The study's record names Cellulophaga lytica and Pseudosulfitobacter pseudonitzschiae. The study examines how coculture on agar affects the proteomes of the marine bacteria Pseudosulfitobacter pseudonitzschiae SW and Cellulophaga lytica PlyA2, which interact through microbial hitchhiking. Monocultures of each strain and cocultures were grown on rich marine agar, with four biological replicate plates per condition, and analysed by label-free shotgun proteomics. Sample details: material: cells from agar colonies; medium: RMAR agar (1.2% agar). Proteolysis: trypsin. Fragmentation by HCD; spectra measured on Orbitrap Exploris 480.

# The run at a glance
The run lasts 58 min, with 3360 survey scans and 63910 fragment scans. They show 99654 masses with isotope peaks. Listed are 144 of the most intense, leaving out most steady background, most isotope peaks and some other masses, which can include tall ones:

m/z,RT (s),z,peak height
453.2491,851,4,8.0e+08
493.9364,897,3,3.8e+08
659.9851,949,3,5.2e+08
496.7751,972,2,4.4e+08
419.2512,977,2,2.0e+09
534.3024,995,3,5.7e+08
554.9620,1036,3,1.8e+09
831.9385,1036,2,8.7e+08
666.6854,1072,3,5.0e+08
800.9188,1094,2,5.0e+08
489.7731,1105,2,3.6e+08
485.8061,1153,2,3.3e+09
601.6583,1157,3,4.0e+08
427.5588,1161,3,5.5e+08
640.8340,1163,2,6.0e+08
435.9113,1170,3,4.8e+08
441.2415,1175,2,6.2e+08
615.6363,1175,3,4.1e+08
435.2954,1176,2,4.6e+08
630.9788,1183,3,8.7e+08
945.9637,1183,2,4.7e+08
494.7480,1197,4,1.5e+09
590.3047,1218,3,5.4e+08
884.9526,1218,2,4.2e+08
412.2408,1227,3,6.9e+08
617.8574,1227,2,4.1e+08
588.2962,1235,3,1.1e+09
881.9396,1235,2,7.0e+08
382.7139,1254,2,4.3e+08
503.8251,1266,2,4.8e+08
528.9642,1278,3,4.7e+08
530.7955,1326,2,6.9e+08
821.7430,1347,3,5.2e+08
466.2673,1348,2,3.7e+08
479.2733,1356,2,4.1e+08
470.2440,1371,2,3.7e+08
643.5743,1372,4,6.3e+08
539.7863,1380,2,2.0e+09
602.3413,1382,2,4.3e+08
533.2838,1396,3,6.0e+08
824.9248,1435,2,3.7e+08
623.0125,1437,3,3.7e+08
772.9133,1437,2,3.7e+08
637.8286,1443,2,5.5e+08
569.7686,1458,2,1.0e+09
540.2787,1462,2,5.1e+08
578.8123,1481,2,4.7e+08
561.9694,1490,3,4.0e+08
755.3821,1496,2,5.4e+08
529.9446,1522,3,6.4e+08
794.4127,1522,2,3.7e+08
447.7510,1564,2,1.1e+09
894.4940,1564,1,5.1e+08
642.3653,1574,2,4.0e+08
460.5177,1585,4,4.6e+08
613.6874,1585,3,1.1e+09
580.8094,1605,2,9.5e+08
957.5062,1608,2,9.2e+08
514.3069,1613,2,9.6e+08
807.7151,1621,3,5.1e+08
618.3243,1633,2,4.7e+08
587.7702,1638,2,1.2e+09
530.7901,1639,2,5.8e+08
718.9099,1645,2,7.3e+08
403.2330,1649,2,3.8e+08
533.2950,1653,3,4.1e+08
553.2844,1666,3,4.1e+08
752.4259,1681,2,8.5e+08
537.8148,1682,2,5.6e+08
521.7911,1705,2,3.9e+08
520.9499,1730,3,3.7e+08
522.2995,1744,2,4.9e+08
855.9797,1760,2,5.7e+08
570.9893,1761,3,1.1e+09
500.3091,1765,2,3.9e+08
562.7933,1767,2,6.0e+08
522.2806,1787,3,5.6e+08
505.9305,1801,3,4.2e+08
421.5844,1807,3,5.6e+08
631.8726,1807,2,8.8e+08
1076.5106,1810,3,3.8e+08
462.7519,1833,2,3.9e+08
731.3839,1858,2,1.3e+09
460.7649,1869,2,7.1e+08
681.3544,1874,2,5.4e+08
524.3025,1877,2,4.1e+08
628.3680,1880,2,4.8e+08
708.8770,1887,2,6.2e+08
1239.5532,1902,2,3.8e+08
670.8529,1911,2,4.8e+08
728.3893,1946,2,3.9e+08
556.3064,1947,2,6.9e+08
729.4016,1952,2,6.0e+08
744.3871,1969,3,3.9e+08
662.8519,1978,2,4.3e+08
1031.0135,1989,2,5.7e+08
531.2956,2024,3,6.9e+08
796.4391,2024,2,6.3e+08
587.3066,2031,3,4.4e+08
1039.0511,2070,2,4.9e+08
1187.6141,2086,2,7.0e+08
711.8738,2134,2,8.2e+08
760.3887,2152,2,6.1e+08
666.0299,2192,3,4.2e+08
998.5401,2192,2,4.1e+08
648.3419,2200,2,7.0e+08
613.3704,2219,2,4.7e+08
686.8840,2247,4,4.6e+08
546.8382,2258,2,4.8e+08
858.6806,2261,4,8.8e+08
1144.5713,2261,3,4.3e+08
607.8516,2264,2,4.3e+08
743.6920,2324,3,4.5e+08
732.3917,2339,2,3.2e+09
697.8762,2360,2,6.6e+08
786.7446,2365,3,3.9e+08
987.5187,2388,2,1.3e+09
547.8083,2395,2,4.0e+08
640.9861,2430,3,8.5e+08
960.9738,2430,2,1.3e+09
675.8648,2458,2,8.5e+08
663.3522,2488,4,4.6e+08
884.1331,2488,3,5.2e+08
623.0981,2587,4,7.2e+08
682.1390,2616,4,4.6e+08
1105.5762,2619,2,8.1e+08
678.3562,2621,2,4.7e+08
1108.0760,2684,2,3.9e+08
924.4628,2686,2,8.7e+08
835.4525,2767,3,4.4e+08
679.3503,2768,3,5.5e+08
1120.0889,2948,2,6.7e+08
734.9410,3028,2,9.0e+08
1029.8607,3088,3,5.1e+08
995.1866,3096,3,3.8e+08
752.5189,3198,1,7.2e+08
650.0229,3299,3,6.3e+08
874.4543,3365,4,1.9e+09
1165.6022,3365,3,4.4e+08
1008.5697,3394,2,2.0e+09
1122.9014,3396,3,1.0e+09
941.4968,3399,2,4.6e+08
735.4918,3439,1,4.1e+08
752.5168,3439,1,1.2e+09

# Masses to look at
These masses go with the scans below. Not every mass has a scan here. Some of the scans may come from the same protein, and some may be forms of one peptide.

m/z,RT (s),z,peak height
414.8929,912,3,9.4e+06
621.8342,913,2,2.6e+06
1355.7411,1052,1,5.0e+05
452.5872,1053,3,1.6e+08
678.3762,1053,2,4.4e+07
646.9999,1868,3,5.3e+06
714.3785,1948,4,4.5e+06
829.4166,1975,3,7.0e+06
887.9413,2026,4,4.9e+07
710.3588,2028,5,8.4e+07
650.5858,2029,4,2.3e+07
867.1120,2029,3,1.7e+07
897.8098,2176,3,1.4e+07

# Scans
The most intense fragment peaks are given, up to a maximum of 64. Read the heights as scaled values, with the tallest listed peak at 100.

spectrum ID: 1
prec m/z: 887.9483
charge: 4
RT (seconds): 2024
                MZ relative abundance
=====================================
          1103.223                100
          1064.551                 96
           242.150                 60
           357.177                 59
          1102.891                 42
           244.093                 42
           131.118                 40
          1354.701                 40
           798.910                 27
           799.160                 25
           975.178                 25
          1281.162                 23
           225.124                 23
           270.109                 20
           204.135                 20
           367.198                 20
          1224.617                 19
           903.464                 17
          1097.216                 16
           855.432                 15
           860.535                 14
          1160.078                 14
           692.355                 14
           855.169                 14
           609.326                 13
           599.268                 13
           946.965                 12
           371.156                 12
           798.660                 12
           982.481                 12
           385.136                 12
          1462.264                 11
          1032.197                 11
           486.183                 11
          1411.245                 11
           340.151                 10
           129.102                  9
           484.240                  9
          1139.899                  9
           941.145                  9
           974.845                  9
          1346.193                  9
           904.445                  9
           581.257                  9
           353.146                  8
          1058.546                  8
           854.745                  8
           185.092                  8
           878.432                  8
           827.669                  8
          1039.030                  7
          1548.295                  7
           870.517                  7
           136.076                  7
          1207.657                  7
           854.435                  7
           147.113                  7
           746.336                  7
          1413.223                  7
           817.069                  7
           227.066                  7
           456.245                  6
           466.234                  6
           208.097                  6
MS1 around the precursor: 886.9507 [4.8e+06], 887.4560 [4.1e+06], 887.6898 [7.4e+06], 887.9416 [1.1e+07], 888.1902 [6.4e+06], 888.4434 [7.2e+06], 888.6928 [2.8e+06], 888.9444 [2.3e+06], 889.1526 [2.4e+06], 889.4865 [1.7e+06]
Explained peaks: 147.11 -> y1 +K; 204.14 -> y2 +G; 367.20 -> y3 +Y; 609.33 -> y5 +EI; 692.36 -> y11++; 878.43 -> y14++ +KED; 946.97 -> y15++ +H; 982.48 -> y16++ +A; 1039.03 -> y17++ +L; 1160.08 -> y19++ +NQ; 1224.62 -> y20++ +E; 854.44 -> y21+++ +L; 903.46 -> y22+++ +F; 941.15 -> y23+++ +I; 974.85 -> y24+++ +T; 1102.89 -> y28+++; 242.15 -> b2 +IQ; 357.18 -> b3 +D; 129.10 -> y1-H2O; 225.12 -> b2-NH3; 340.15 -> b3-NH3; 270.11 -> internal DPG; 371.16 -> internal PGDT; 385.14 -> internal DPGD; 484.24 -> internal PGDTI; 136.08 -> imm(Y); 975.18 -> y24+++ 13C; 1103.22 -> y28+++ 13C
Top candidate: IQDPGDTIFLENQLAHKEDFIRENDEIYGK picked at isotope +1
ID confidence: 0.90
Close rivals: n/a
Protein: DNA-directed RNA polymerase subunit beta' (rpoC, F0RA29)

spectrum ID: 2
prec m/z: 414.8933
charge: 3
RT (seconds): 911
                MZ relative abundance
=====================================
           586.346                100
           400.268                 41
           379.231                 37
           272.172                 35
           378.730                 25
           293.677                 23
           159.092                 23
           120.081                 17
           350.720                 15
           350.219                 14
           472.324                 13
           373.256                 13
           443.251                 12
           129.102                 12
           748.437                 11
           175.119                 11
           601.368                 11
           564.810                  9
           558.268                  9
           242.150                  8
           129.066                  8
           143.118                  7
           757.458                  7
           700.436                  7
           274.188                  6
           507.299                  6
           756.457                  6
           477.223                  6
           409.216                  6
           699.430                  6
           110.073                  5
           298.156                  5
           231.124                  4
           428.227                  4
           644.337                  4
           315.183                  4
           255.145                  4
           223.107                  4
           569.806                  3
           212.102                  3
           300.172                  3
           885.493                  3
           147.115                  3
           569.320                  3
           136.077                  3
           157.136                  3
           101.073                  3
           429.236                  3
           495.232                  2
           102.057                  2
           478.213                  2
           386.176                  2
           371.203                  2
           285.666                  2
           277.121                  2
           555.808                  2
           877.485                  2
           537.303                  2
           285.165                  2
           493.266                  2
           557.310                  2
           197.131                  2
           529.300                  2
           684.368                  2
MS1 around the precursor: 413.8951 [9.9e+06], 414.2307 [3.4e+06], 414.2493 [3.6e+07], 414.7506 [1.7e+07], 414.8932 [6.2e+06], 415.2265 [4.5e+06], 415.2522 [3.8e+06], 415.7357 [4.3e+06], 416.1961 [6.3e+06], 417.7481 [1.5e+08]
Explained peaks: 175.12 -> y1 +R; 274.19 -> y2 +V; 373.26 -> y3 +V; 472.32 -> y4 +V; 601.37 -> y5 +E; 748.44 -> y6 +F; 885.49 -> y7 +H; 443.25 -> y7++; 507.30 -> y8++ +K; 564.81 -> y9++ +D; 495.23 -> b4; 386.18 -> b6++ +FE; 555.81 -> y9-H2O++; 477.22 -> b4-H2O; 409.22 -> p-NH3+++; 102.06 -> imm(E); 110.07 -> imm(H); 120.08 -> imm(F)
Top candidate: NDKHFEVVVR
ID confidence: 0.99
Close rivals: n/a
Protein: DNA-directed RNA polymerase subunit beta' (rpoC, F0RA29)

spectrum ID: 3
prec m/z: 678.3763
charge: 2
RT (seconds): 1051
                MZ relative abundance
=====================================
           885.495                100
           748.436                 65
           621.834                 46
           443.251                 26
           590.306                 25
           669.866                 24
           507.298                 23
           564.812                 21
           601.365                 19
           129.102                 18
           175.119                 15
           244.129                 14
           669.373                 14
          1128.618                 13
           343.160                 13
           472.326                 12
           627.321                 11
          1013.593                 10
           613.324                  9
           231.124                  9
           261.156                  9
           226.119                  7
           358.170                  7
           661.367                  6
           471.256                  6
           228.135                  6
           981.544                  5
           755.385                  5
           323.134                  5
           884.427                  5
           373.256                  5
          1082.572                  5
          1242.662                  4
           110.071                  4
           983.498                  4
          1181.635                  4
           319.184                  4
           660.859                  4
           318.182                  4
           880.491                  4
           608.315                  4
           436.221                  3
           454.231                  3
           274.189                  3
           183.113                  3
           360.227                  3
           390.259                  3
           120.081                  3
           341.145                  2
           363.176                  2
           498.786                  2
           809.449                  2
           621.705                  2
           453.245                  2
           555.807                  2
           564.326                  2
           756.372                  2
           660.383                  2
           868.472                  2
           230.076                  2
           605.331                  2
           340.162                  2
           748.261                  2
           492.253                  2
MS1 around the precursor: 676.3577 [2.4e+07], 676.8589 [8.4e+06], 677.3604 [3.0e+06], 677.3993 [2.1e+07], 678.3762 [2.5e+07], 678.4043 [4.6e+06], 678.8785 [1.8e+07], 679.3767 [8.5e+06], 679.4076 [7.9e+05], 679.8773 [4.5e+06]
Compared with scan 2, the neutral mass is about 113.08 Da heavier. The peaks in common include that scan's y3, y4, y5, y6, y7, y7++, y8++ and y9++. Shifted by that mass: that scan's b4 to 608.32 (b5 here).
Explained peaks: 175.12 -> y1 +R; 274.19 -> y2 +V; 373.26 -> y3 +V; 472.33 -> y4 +V; 601.37 -> y5 +E; 748.44 -> y6 +F; 885.50 -> y7 +H; 443.25 -> y7++; 1013.59 -> y8 +K; 507.30 -> y8++; 1128.62 -> y9 +D; 564.81 -> y9++; 1242.66 -> y10 +N; 621.83 -> y10++; 228.14 -> b2 +IN; 343.16 -> b3 +D; 471.26 -> b4 +K; 608.32 -> b5 +H; 755.39 -> b6 +F; 884.43 -> b7 +E; 983.50 -> b8 +V; 492.25 -> b8++; 1082.57 -> b9 +V; 1181.64 -> b10 +V; 868.47 -> y7-NH3; 498.79 -> y8-NH3++; 555.81 -> y9-H2O++; 613.32 -> y10-NH3++; 453.25 -> b4-H2O; 454.23 -> b4-NH3; 590.31 -> b5-H2O; 669.37 -> p-H2O++; 669.87 -> p-NH3++; 230.08 -> internal ND; 244.13 -> internal DK; 358.17 -> internal NDK; 110.07 -> imm(H); 120.08 -> imm(F)
Top candidate: INDKHFEVVVR
ID confidence: 0.99
Close rivals: n/a
Protein: DNA-directed RNA polymerase subunit beta' (rpoC, F0RA29)

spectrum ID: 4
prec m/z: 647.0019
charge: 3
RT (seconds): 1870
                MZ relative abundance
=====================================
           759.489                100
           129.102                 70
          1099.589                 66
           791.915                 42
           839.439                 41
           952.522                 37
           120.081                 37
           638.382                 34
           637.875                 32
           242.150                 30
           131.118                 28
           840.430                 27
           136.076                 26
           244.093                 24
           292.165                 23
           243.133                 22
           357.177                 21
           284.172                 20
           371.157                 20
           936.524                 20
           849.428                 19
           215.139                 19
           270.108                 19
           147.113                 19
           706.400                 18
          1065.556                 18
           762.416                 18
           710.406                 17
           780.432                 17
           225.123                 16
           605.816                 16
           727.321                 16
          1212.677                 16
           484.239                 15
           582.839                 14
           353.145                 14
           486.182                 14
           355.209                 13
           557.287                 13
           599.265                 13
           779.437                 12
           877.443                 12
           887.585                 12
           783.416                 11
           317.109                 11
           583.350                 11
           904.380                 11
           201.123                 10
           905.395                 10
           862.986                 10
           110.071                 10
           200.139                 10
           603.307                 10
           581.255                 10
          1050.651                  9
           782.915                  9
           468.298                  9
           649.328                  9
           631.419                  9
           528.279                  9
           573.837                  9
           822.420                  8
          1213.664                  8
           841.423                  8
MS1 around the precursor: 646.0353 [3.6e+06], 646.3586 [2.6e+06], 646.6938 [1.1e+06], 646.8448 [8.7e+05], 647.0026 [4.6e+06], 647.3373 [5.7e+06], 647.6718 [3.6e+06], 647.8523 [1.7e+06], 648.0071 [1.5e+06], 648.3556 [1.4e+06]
Explained peaks: 147.11 -> y1 +K; 284.17 -> y2 +H; 355.21 -> y3 +A; 468.30 -> y4 +L; 839.44 -> y7 +ENQ; 952.52 -> y8 +L; 1099.59 -> y9 +F; 1212.68 -> y10 +I; 791.92 -> y14++; 528.28 -> y14+++; 849.43 -> y15++ +D; 242.15 -> b2 +IQ; 357.18 -> b3 +D; 727.32 -> b7; 129.10 -> y1-H2O; 782.92 -> y14-H2O++; 840.43 -> y15-H2O++; 225.12 -> b2-NH3; 270.11 -> internal DPG; 371.16 -> internal PGDT; 484.24 -> internal PGDTI; 110.07 -> imm(H); 120.08 -> imm(F); 783.42 -> y14-H2O++ 13C
Top candidate: IQDPGDTIFLENQLAHK
ID confidence: 0.99
Close rivals: n/a
Protein: DNA-directed RNA polymerase subunit beta' (rpoC, F0RA29)

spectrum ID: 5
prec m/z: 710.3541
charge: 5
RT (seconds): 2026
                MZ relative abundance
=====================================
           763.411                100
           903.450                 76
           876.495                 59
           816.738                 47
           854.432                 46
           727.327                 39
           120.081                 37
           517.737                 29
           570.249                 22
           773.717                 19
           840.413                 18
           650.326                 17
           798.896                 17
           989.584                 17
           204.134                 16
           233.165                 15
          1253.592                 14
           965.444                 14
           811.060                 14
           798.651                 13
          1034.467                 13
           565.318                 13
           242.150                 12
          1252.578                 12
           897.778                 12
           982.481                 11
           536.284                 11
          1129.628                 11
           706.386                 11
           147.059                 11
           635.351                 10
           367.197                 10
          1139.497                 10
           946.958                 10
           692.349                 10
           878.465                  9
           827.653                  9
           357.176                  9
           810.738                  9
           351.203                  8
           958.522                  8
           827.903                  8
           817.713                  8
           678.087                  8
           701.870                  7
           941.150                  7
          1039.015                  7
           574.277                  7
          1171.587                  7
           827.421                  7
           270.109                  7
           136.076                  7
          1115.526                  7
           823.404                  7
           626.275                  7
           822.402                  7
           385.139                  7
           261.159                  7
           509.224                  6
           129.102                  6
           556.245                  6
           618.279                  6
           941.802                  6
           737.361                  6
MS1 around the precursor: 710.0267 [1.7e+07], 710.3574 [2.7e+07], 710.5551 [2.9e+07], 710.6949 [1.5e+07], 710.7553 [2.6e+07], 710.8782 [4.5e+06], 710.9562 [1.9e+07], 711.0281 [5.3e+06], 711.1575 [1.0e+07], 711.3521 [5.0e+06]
Compared with scan 4, this peptide measures about 1608.75 Da heavier. Shared peaks include that scan's b2, b3 and b7.
Explained peaks: 204.13 -> y2 +GK; 367.20 -> y3 +Y; 692.35 -> y11++; 946.96 -> y15++; 982.48 -> y16++ +A; 1039.02 -> y17++ +L; 773.72 -> y19+++ +NQ; 816.74 -> y20+++ +E; 854.43 -> y21+++ +L; 903.45 -> y22+++ +F; 941.15 -> y23+++ +I; 242.15 -> b2 +IQ; 357.18 -> b3 +D; 626.28 -> b6 +PGD; 727.33 -> b7 +T; 840.41 -> b8 +I; 129.10 -> y1-H2O; 822.40 -> b8-H2O; 233.17 -> internal IF-CO; 261.16 -> internal IF; 270.11 -> internal DPG; 385.14 -> internal DPGD; 120.08 -> imm(F); 136.08 -> imm(Y); 823.40 -> b8-H2O 13C
Top candidate: IQDPGDTIFLENQLAHKEDFIRENDEIYGK
ID confidence: 0.90
Close rivals: n/a
Protein: DNA-directed RNA polymerase subunit beta' (rpoC, F0RA29)

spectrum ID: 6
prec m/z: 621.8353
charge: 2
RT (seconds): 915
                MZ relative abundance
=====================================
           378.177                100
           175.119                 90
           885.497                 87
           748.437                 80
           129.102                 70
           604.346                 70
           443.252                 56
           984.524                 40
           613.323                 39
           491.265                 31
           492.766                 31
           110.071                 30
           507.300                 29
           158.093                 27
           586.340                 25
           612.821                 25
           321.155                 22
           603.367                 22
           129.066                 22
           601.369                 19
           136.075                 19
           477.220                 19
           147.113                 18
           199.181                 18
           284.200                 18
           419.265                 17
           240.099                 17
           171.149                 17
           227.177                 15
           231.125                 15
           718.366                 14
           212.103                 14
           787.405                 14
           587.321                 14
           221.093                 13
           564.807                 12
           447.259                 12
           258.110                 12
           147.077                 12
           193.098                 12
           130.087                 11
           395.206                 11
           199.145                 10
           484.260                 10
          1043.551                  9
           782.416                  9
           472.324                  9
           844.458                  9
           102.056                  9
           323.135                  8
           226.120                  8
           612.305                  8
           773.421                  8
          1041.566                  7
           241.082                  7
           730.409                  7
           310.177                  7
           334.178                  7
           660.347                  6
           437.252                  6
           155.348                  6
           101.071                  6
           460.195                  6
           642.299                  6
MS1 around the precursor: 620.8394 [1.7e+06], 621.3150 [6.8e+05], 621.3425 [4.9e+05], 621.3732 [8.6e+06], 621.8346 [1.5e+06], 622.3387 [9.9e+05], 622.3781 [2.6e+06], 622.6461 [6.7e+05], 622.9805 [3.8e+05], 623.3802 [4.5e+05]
Same neutral mass as scan 2, in a different charge state and at about the same time. The peaks in common include scan 2's y1, y4, y5, y6, y7, y7++, y8++ and y9++.
Explained peaks: 175.12 -> y1 +R; 472.32 -> y4 +VVV; 601.37 -> y5 +E; 748.44 -> y6 +F; 885.50 -> y7 +H; 443.25 -> y7++; 507.30 -> y8++ +K; 564.81 -> y9++ +D; 642.30 -> b5; 158.09 -> y1-NH3; 477.22 -> b4-H2O; 613.32 -> p-NH3++; 102.06 -> imm(E); 110.07 -> imm(H)
Top candidate: NDKHFEVVVR
ID confidence: 0.99
Close rivals: n/a
Protein: DNA-directed RNA polymerase subunit beta' (rpoC, F0RA29)

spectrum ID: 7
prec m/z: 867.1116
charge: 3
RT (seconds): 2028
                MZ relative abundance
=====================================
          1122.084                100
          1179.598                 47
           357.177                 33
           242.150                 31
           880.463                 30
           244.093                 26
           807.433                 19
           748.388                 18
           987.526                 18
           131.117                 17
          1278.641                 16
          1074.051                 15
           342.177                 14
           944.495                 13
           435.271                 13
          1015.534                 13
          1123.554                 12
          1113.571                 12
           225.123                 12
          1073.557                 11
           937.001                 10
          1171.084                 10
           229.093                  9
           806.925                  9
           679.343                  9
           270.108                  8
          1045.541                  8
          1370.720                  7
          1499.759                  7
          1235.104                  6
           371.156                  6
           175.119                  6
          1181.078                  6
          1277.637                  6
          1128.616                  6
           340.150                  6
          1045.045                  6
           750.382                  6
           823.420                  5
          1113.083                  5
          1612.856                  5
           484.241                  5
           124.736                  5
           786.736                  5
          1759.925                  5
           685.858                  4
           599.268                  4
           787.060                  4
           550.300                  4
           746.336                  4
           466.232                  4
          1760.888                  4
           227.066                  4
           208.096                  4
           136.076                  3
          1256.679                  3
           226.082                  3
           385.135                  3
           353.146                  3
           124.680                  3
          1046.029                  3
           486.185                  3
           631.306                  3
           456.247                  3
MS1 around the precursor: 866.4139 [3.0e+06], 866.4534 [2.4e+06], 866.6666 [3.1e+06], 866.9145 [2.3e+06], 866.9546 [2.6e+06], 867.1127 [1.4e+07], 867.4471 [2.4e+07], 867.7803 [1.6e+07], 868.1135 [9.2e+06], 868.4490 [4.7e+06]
Relative to scan 4, this peptide measures about 660.33 Da heavier. The peaks in common include that scan's b2 and b3. Moved by the same mass: scan 4's y1 to 807.43 (y6 here), y2 to 944.50 (y7 here), y3 to 1015.53 (y8 here), y4 to 1128.62 (y9 here), y7 to 1499.76 (y12 here).
Explained peaks: 175.12 -> y1 +R; 435.27 -> y3 +FI; 550.30 -> y4 +D; 679.34 -> y5 +E; 807.43 -> y6 +K; 944.50 -> y7 +H; 1015.53 -> y8 +A; 1128.62 -> y9 +L; 1256.68 -> y10 +Q; 1370.72 -> y11 +N; 685.86 -> y11++; 1499.76 -> y12 +E; 750.38 -> y12++; 1612.86 -> y13 +L; 806.93 -> y13++; 1759.93 -> y14 +F; 880.46 -> y14++; 937.00 -> y15++ +I; 987.53 -> y16++ +T; 1045.05 -> y17++ +D; 1073.56 -> y18++ +G; 1122.08 -> y19++ +P; 748.39 -> y19+++; 1179.60 -> y20++ +D; 786.74 -> y20+++; 242.15 -> b2 +IQ; 357.18 -> b3 +D; 1113.08 -> y19-H2O++; 1113.57 -> y19-NH3++; 1171.08 -> y20-NH3++; 1235.10 -> y21-NH3++; 225.12 -> b2-NH3; 340.15 -> b3-NH3; 244.09 -> internal QD; 270.11 -> internal DPG; 371.16 -> internal PGDT; 385.14 -> internal DPGD; 484.24 -> internal PGDTI; 631.31 -> internal PGDTIF; 1045.54 -> y17++ 13C; 1074.05 -> y18++ 13C
Top candidate: IQDPGDTIFLENQLAHKEDFIR
ID confidence: 0.99
Close rivals: n/a
Protein: DNA-directed RNA polymerase subunit beta' (rpoC, F0RA29)

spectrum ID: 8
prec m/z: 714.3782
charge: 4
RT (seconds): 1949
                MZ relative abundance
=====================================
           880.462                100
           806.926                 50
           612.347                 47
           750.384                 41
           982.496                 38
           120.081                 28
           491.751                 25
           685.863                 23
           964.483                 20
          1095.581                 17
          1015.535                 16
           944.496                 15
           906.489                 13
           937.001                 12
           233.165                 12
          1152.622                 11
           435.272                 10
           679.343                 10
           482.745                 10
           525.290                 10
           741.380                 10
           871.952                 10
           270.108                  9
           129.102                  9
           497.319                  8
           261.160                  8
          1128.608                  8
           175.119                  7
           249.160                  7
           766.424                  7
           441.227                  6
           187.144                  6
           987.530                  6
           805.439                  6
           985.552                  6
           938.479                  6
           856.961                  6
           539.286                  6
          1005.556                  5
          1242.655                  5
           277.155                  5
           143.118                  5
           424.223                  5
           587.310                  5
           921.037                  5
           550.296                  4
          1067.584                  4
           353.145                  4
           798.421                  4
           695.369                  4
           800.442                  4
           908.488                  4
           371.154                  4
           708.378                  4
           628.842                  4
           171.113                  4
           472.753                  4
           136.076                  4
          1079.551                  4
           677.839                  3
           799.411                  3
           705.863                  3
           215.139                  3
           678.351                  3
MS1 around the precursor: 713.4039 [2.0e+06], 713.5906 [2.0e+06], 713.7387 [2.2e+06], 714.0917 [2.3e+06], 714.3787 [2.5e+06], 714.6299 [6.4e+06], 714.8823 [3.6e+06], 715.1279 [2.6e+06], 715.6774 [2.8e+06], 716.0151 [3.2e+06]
Against scan 7, the neutral mass is about 255.17 Da heavier. Shared peaks include that scan's y8, y9, y11++, y12++, y13++, y14++, y15++ and y16++. Moved by the same mass: that scan's b2 to 497.32 (b4 here), b3 to 612.35 (b5 here).
Explained peaks: 175.12 -> y1 +R; 435.27 -> y3 +FI; 550.30 -> y4 +D; 679.34 -> y5 +E; 944.50 -> y7 +HK; 472.75 -> y7++; 1015.54 -> y8 +A; 1128.61 -> y9 +L; 628.84 -> y10++ +Q; 685.86 -> y11++ +N; 750.38 -> y12++ +E; 806.93 -> y13++ +L; 880.46 -> y14++ +F; 587.31 -> y14+++; 937.00 -> y15++ +I; 987.53 -> y16++ +T; 497.32 -> b4; 249.16 -> b4++; 612.35 -> b5 +D; 766.42 -> b7 +PG; 441.23 -> b8++ +D; 982.50 -> b9 +T; 491.75 -> b9++; 1095.58 -> b10 +I; 1242.66 -> b11 +F; 741.38 -> y12-H2O++; 798.42 -> y13-NH3++; 871.95 -> y14-NH3++; 120.08 -> b2-NH3++; 964.48 -> b9-H2O; 482.75 -> b9-H2O++; 539.29 -> b10-H2O++; 1067.58 -> a10; 187.14 -> internal TI-CO; 215.14 -> internal TI; 233.17 -> internal IF-CO; 261.16 -> internal IF; 270.11 -> internal DPG; 371.15 -> internal PGDT
Top candidate: VRIQDPGDTIFLENQLAHKEDFIR
ID confidence: 0.99
Close rivals: n/a
Protein: DNA-directed RNA polymerase subunit beta' (rpoC, F0RA29)
Probably mixed in: YIFVTGGVTSSLGK (2+, m/z 714.89): 277.16 -> b2; 424.22 -> b3; 805.44 -> y9; 906.49 -> y10; 1005.56 -> y11; 1152.62 -> y12

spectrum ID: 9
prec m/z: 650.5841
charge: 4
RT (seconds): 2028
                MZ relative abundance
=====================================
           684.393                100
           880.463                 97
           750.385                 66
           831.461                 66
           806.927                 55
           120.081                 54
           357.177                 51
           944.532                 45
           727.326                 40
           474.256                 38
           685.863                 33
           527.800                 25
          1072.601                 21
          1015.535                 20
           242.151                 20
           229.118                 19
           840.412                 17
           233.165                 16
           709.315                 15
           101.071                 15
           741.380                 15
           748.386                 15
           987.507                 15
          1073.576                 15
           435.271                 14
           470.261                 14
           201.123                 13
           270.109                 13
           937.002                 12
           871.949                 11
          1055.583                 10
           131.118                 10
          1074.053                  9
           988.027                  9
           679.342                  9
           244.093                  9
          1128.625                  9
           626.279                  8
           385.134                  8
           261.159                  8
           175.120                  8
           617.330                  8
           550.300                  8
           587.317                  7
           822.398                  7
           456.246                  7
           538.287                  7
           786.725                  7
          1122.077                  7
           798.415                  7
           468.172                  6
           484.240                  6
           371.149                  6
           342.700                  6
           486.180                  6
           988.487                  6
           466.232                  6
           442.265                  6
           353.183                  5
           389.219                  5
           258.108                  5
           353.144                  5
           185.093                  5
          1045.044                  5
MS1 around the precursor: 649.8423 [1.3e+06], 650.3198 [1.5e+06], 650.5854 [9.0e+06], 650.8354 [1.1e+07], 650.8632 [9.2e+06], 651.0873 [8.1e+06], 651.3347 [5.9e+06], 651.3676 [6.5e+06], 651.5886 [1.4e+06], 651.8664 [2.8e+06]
Same neutral mass as scan 7, at another charge and at about the same time. Shared peaks include scan 7's y12++, y13++, y14++, y15++, y17++, y19++, y19+++ and y20+++.
Explained peaks: 175.12 -> y1 +R; 435.27 -> y3 +FI; 550.30 -> y4 +D; 679.34 -> y5 +E; 1015.54 -> y8 +AHK; 1128.63 -> y9 +L; 685.86 -> y11++ +NQ; 750.39 -> y12++ +E; 806.93 -> y13++ +L; 538.29 -> y13+++; 880.46 -> y14++ +F; 937.00 -> y15++ +I; 1045.04 -> y17++ +DT; 1122.08 -> y19++ +PG; 748.39 -> y19+++; 786.73 -> y20+++ +D; 242.15 -> b2 +IQ; 357.18 -> b3 +D; 626.28 -> b6 +PGD; 727.33 -> b7 +T; 840.41 -> b8 +I; 741.38 -> y12-H2O++; 798.42 -> y13-NH3++; 871.95 -> y14-NH3++; 709.32 -> b7-H2O; 822.40 -> b8-H2O; 233.17 -> internal IF-CO; 244.09 -> internal QD; 261.16 -> internal IF; 270.11 -> internal DPG; 385.13 -> internal DPGD; 484.24 -> internal PGDTI; 101.07 -> imm(Q); 120.08 -> imm(F)
Top candidate: IQDPGDTIFLENQLAHKEDFIR
ID confidence: 0.99
Close rivals: n/a
Protein: DNA-directed RNA polymerase subunit beta' (rpoC, F0RA29)
Probably mixed in: VEQLFPLPTEK (2+, m/z 650.86): 229.12 -> b2; 470.26 -> b4; 474.26 -> y4; 617.33 -> b5; 684.39 -> y6; 831.46 -> y7; 1072.60 -> y9

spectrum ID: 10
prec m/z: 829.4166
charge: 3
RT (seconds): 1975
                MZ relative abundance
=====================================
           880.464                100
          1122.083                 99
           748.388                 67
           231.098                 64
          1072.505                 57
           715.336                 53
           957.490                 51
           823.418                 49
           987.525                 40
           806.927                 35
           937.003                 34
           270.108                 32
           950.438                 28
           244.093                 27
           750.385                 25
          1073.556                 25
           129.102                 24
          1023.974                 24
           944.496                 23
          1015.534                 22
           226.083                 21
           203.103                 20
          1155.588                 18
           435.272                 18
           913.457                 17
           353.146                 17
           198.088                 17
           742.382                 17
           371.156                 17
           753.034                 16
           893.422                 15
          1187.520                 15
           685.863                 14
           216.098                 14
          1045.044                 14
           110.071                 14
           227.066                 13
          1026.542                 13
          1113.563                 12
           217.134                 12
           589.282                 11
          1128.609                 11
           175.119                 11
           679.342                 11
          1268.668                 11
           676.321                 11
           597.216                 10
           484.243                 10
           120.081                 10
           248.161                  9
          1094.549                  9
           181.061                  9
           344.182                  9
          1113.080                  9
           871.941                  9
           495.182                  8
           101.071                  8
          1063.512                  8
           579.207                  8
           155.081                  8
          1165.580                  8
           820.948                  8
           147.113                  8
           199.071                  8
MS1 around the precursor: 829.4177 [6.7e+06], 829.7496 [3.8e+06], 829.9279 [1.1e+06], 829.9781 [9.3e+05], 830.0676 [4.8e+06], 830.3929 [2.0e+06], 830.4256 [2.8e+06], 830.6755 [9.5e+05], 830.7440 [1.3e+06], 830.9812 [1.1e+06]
Relative to scan 9, the neutral mass is about 113.08 Da lighter. Shared peaks include that scan's y11++, y12++, y13++, y14++, y15++, y17++, y19++ and y19+++. Shifted by that mass: scan 9's b3 to 244.09 (b2 here).
Explained peaks: 175.12 -> y1 +R; 435.27 -> y3 +FI; 679.34 -> y5 +ED; 944.50 -> y7 +HK; 1015.53 -> y8 +A; 1128.61 -> y9 +L; 685.86 -> y11++ +NQ; 750.39 -> y12++ +E; 806.93 -> y13++ +L; 880.46 -> y14++ +F; 937.00 -> y15++ +I; 987.53 -> y16++ +T; 1045.04 -> y17++ +D; 1073.56 -> y18++ +G; 1122.08 -> y19++ +P; 748.39 -> y19+++; 244.09 -> b2 +QD; 871.94 -> y14-NH3++; 1113.08 -> y19-H2O++; 1113.56 -> y19-NH3++; 226.08 -> b2-H2O; 227.07 -> b2-NH3; 495.18 -> b5-H2O; 597.22 -> b6-NH3; 101.07 -> a1; 216.10 -> a2; 823.42 -> p-H2O+++; 155.08 -> internal PG; 270.11 -> internal DPG; 371.16 -> internal PGDT; 484.24 -> internal PGDTI; 110.07 -> imm(H); 120.08 -> imm(F)
Top candidate: QDPGDTIFLENQLAHKEDFIR
ID confidence: 0.99
Close rivals: n/a
Protein: DNA-directed RNA polymerase subunit beta' (rpoC, F0RA29)

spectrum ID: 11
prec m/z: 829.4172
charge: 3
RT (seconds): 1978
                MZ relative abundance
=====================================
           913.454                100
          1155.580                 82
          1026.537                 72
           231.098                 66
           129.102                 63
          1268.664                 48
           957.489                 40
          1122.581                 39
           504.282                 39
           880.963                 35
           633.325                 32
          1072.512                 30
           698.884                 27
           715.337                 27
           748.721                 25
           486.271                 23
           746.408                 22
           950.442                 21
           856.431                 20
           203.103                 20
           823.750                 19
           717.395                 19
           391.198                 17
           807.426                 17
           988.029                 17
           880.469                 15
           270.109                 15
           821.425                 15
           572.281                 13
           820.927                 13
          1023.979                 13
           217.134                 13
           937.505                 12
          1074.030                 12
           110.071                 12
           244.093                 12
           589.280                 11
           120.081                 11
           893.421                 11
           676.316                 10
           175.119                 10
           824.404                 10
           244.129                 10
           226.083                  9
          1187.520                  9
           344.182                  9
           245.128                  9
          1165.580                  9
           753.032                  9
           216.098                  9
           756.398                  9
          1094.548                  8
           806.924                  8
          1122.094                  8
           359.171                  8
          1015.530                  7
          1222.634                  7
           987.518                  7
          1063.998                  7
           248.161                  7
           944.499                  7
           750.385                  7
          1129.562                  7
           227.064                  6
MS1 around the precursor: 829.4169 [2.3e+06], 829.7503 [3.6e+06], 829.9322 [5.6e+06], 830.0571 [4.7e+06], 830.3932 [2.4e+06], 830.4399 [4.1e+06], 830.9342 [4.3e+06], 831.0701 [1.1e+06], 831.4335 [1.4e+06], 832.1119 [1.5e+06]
Same precursor as scan 10 and at about the same time. The peaks in common include scan 10's y1, y7, y8, y12++, y13++, y14++, y16++ and y19++.
Explained peaks: 175.12 -> y1 +R; 807.43 -> y6; 944.50 -> y7 +H; 1015.53 -> y8 +A; 750.39 -> y12++; 806.92 -> y13++ +L; 880.47 -> y14++ +F; 987.52 -> y16++ +TI; 1122.09 -> y19++ +PGD; 244.09 -> b2 +QD; 226.08 -> b2-H2O; 227.06 -> b2-NH3; 216.10 -> a2; 823.75 -> p-NH3+++; 110.07 -> imm(H); 120.08 -> imm(F)
Top candidate: QDPGDTIFLENQLAHKEDFIR
ID confidence: 0.90
Close rivals: n/a
Protein: DNA-directed RNA polymerase subunit beta' (rpoC, F0RA29)

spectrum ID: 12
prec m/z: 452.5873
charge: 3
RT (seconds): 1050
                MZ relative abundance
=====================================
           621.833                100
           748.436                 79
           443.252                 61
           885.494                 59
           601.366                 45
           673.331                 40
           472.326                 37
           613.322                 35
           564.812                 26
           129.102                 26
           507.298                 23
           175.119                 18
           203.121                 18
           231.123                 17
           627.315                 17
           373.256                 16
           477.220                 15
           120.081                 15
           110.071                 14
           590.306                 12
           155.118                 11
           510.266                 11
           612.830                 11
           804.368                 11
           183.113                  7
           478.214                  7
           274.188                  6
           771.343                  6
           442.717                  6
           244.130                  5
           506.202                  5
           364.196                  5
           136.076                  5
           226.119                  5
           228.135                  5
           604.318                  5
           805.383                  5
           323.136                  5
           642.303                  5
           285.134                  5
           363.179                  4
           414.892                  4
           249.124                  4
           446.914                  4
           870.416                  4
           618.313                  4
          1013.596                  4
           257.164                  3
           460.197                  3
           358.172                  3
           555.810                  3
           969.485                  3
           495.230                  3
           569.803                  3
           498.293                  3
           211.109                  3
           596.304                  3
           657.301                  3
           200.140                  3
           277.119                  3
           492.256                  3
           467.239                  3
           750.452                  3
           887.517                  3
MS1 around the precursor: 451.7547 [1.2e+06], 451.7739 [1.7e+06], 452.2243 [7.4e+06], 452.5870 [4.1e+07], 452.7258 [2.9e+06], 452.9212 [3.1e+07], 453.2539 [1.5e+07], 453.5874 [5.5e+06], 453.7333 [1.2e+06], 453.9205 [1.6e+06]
The same neutral mass as scan 3, in a different charge state and at about the same time. The peaks in common include scan 3's y5, y6, y7, y7++, y8, y8++, y9++ and y10++.
Explained peaks: 175.12 -> y1 +R; 274.19 -> y2 +V; 373.26 -> y3 +V; 472.33 -> y4 +V; 601.37 -> y5 +E; 748.44 -> y6 +F; 885.49 -> y7 +H; 443.25 -> y7++; 1013.60 -> y8 +K; 507.30 -> y8++; 564.81 -> y9++ +D; 621.83 -> y10++ +N; 414.89 -> y10+++; 228.14 -> b2 +IN; 442.72 -> b7++; 492.26 -> b8++ +V; 257.16 -> y2-NH3; 498.29 -> y8-H2O++; 555.81 -> y9-H2O++; 612.83 -> y10-H2O++; 613.32 -> y10-NH3++; 211.11 -> b2-NH3; 590.31 -> b5-H2O; 200.14 -> a2; 446.91 -> p-NH3+++; 244.13 -> internal DK; 249.12 -> internal FE-CO; 277.12 -> internal FE; 285.13 -> internal HF; 358.17 -> internal NDK; 495.23 -> internal NDKH; 110.07 -> imm(H); 120.08 -> imm(F)
Top candidate: INDKHFEVVVR
ID confidence: 0.99
Close rivals: n/a
Protein: DNA-directed RNA polymerase subunit beta' (rpoC, F0RA29)

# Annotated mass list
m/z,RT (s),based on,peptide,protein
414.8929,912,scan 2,NDKHFEVVVR,rpoC
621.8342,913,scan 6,NDKHFEVVVR,rpoC
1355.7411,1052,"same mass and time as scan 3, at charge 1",INDKHFEVVVR,rpoC
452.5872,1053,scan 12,INDKHFEVVVR,rpoC
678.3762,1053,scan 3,INDKHFEVVVR,rpoC
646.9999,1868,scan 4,IQDPGDTIFLENQLAHK,rpoC
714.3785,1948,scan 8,VRIQDPGDTIFLENQLAHKEDFIR,rpoC
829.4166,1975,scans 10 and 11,QDPGDTIFLENQLAHKEDFIR,rpoC
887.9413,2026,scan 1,IQDPGDTIFLENQLAHKEDFIRENDEIYGK picked at isotope +1,rpoC
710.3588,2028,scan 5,IQDPGDTIFLENQLAHKEDFIRENDEIYGK,rpoC
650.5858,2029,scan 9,IQDPGDTIFLENQLAHKEDFIR,rpoC
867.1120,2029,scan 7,IQDPGDTIFLENQLAHKEDFIR,rpoC
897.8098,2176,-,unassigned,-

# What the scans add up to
- Scans 1, 2, 3, 4, 5, 6, 7, 8, 9, 10, 11 and 12: 7 peptides of DNA-directed RNA polymerase subunit beta' (rpoC, F0RA29). These scans cover residues 1250-1260 and 1266-1297 of its 1432 residues.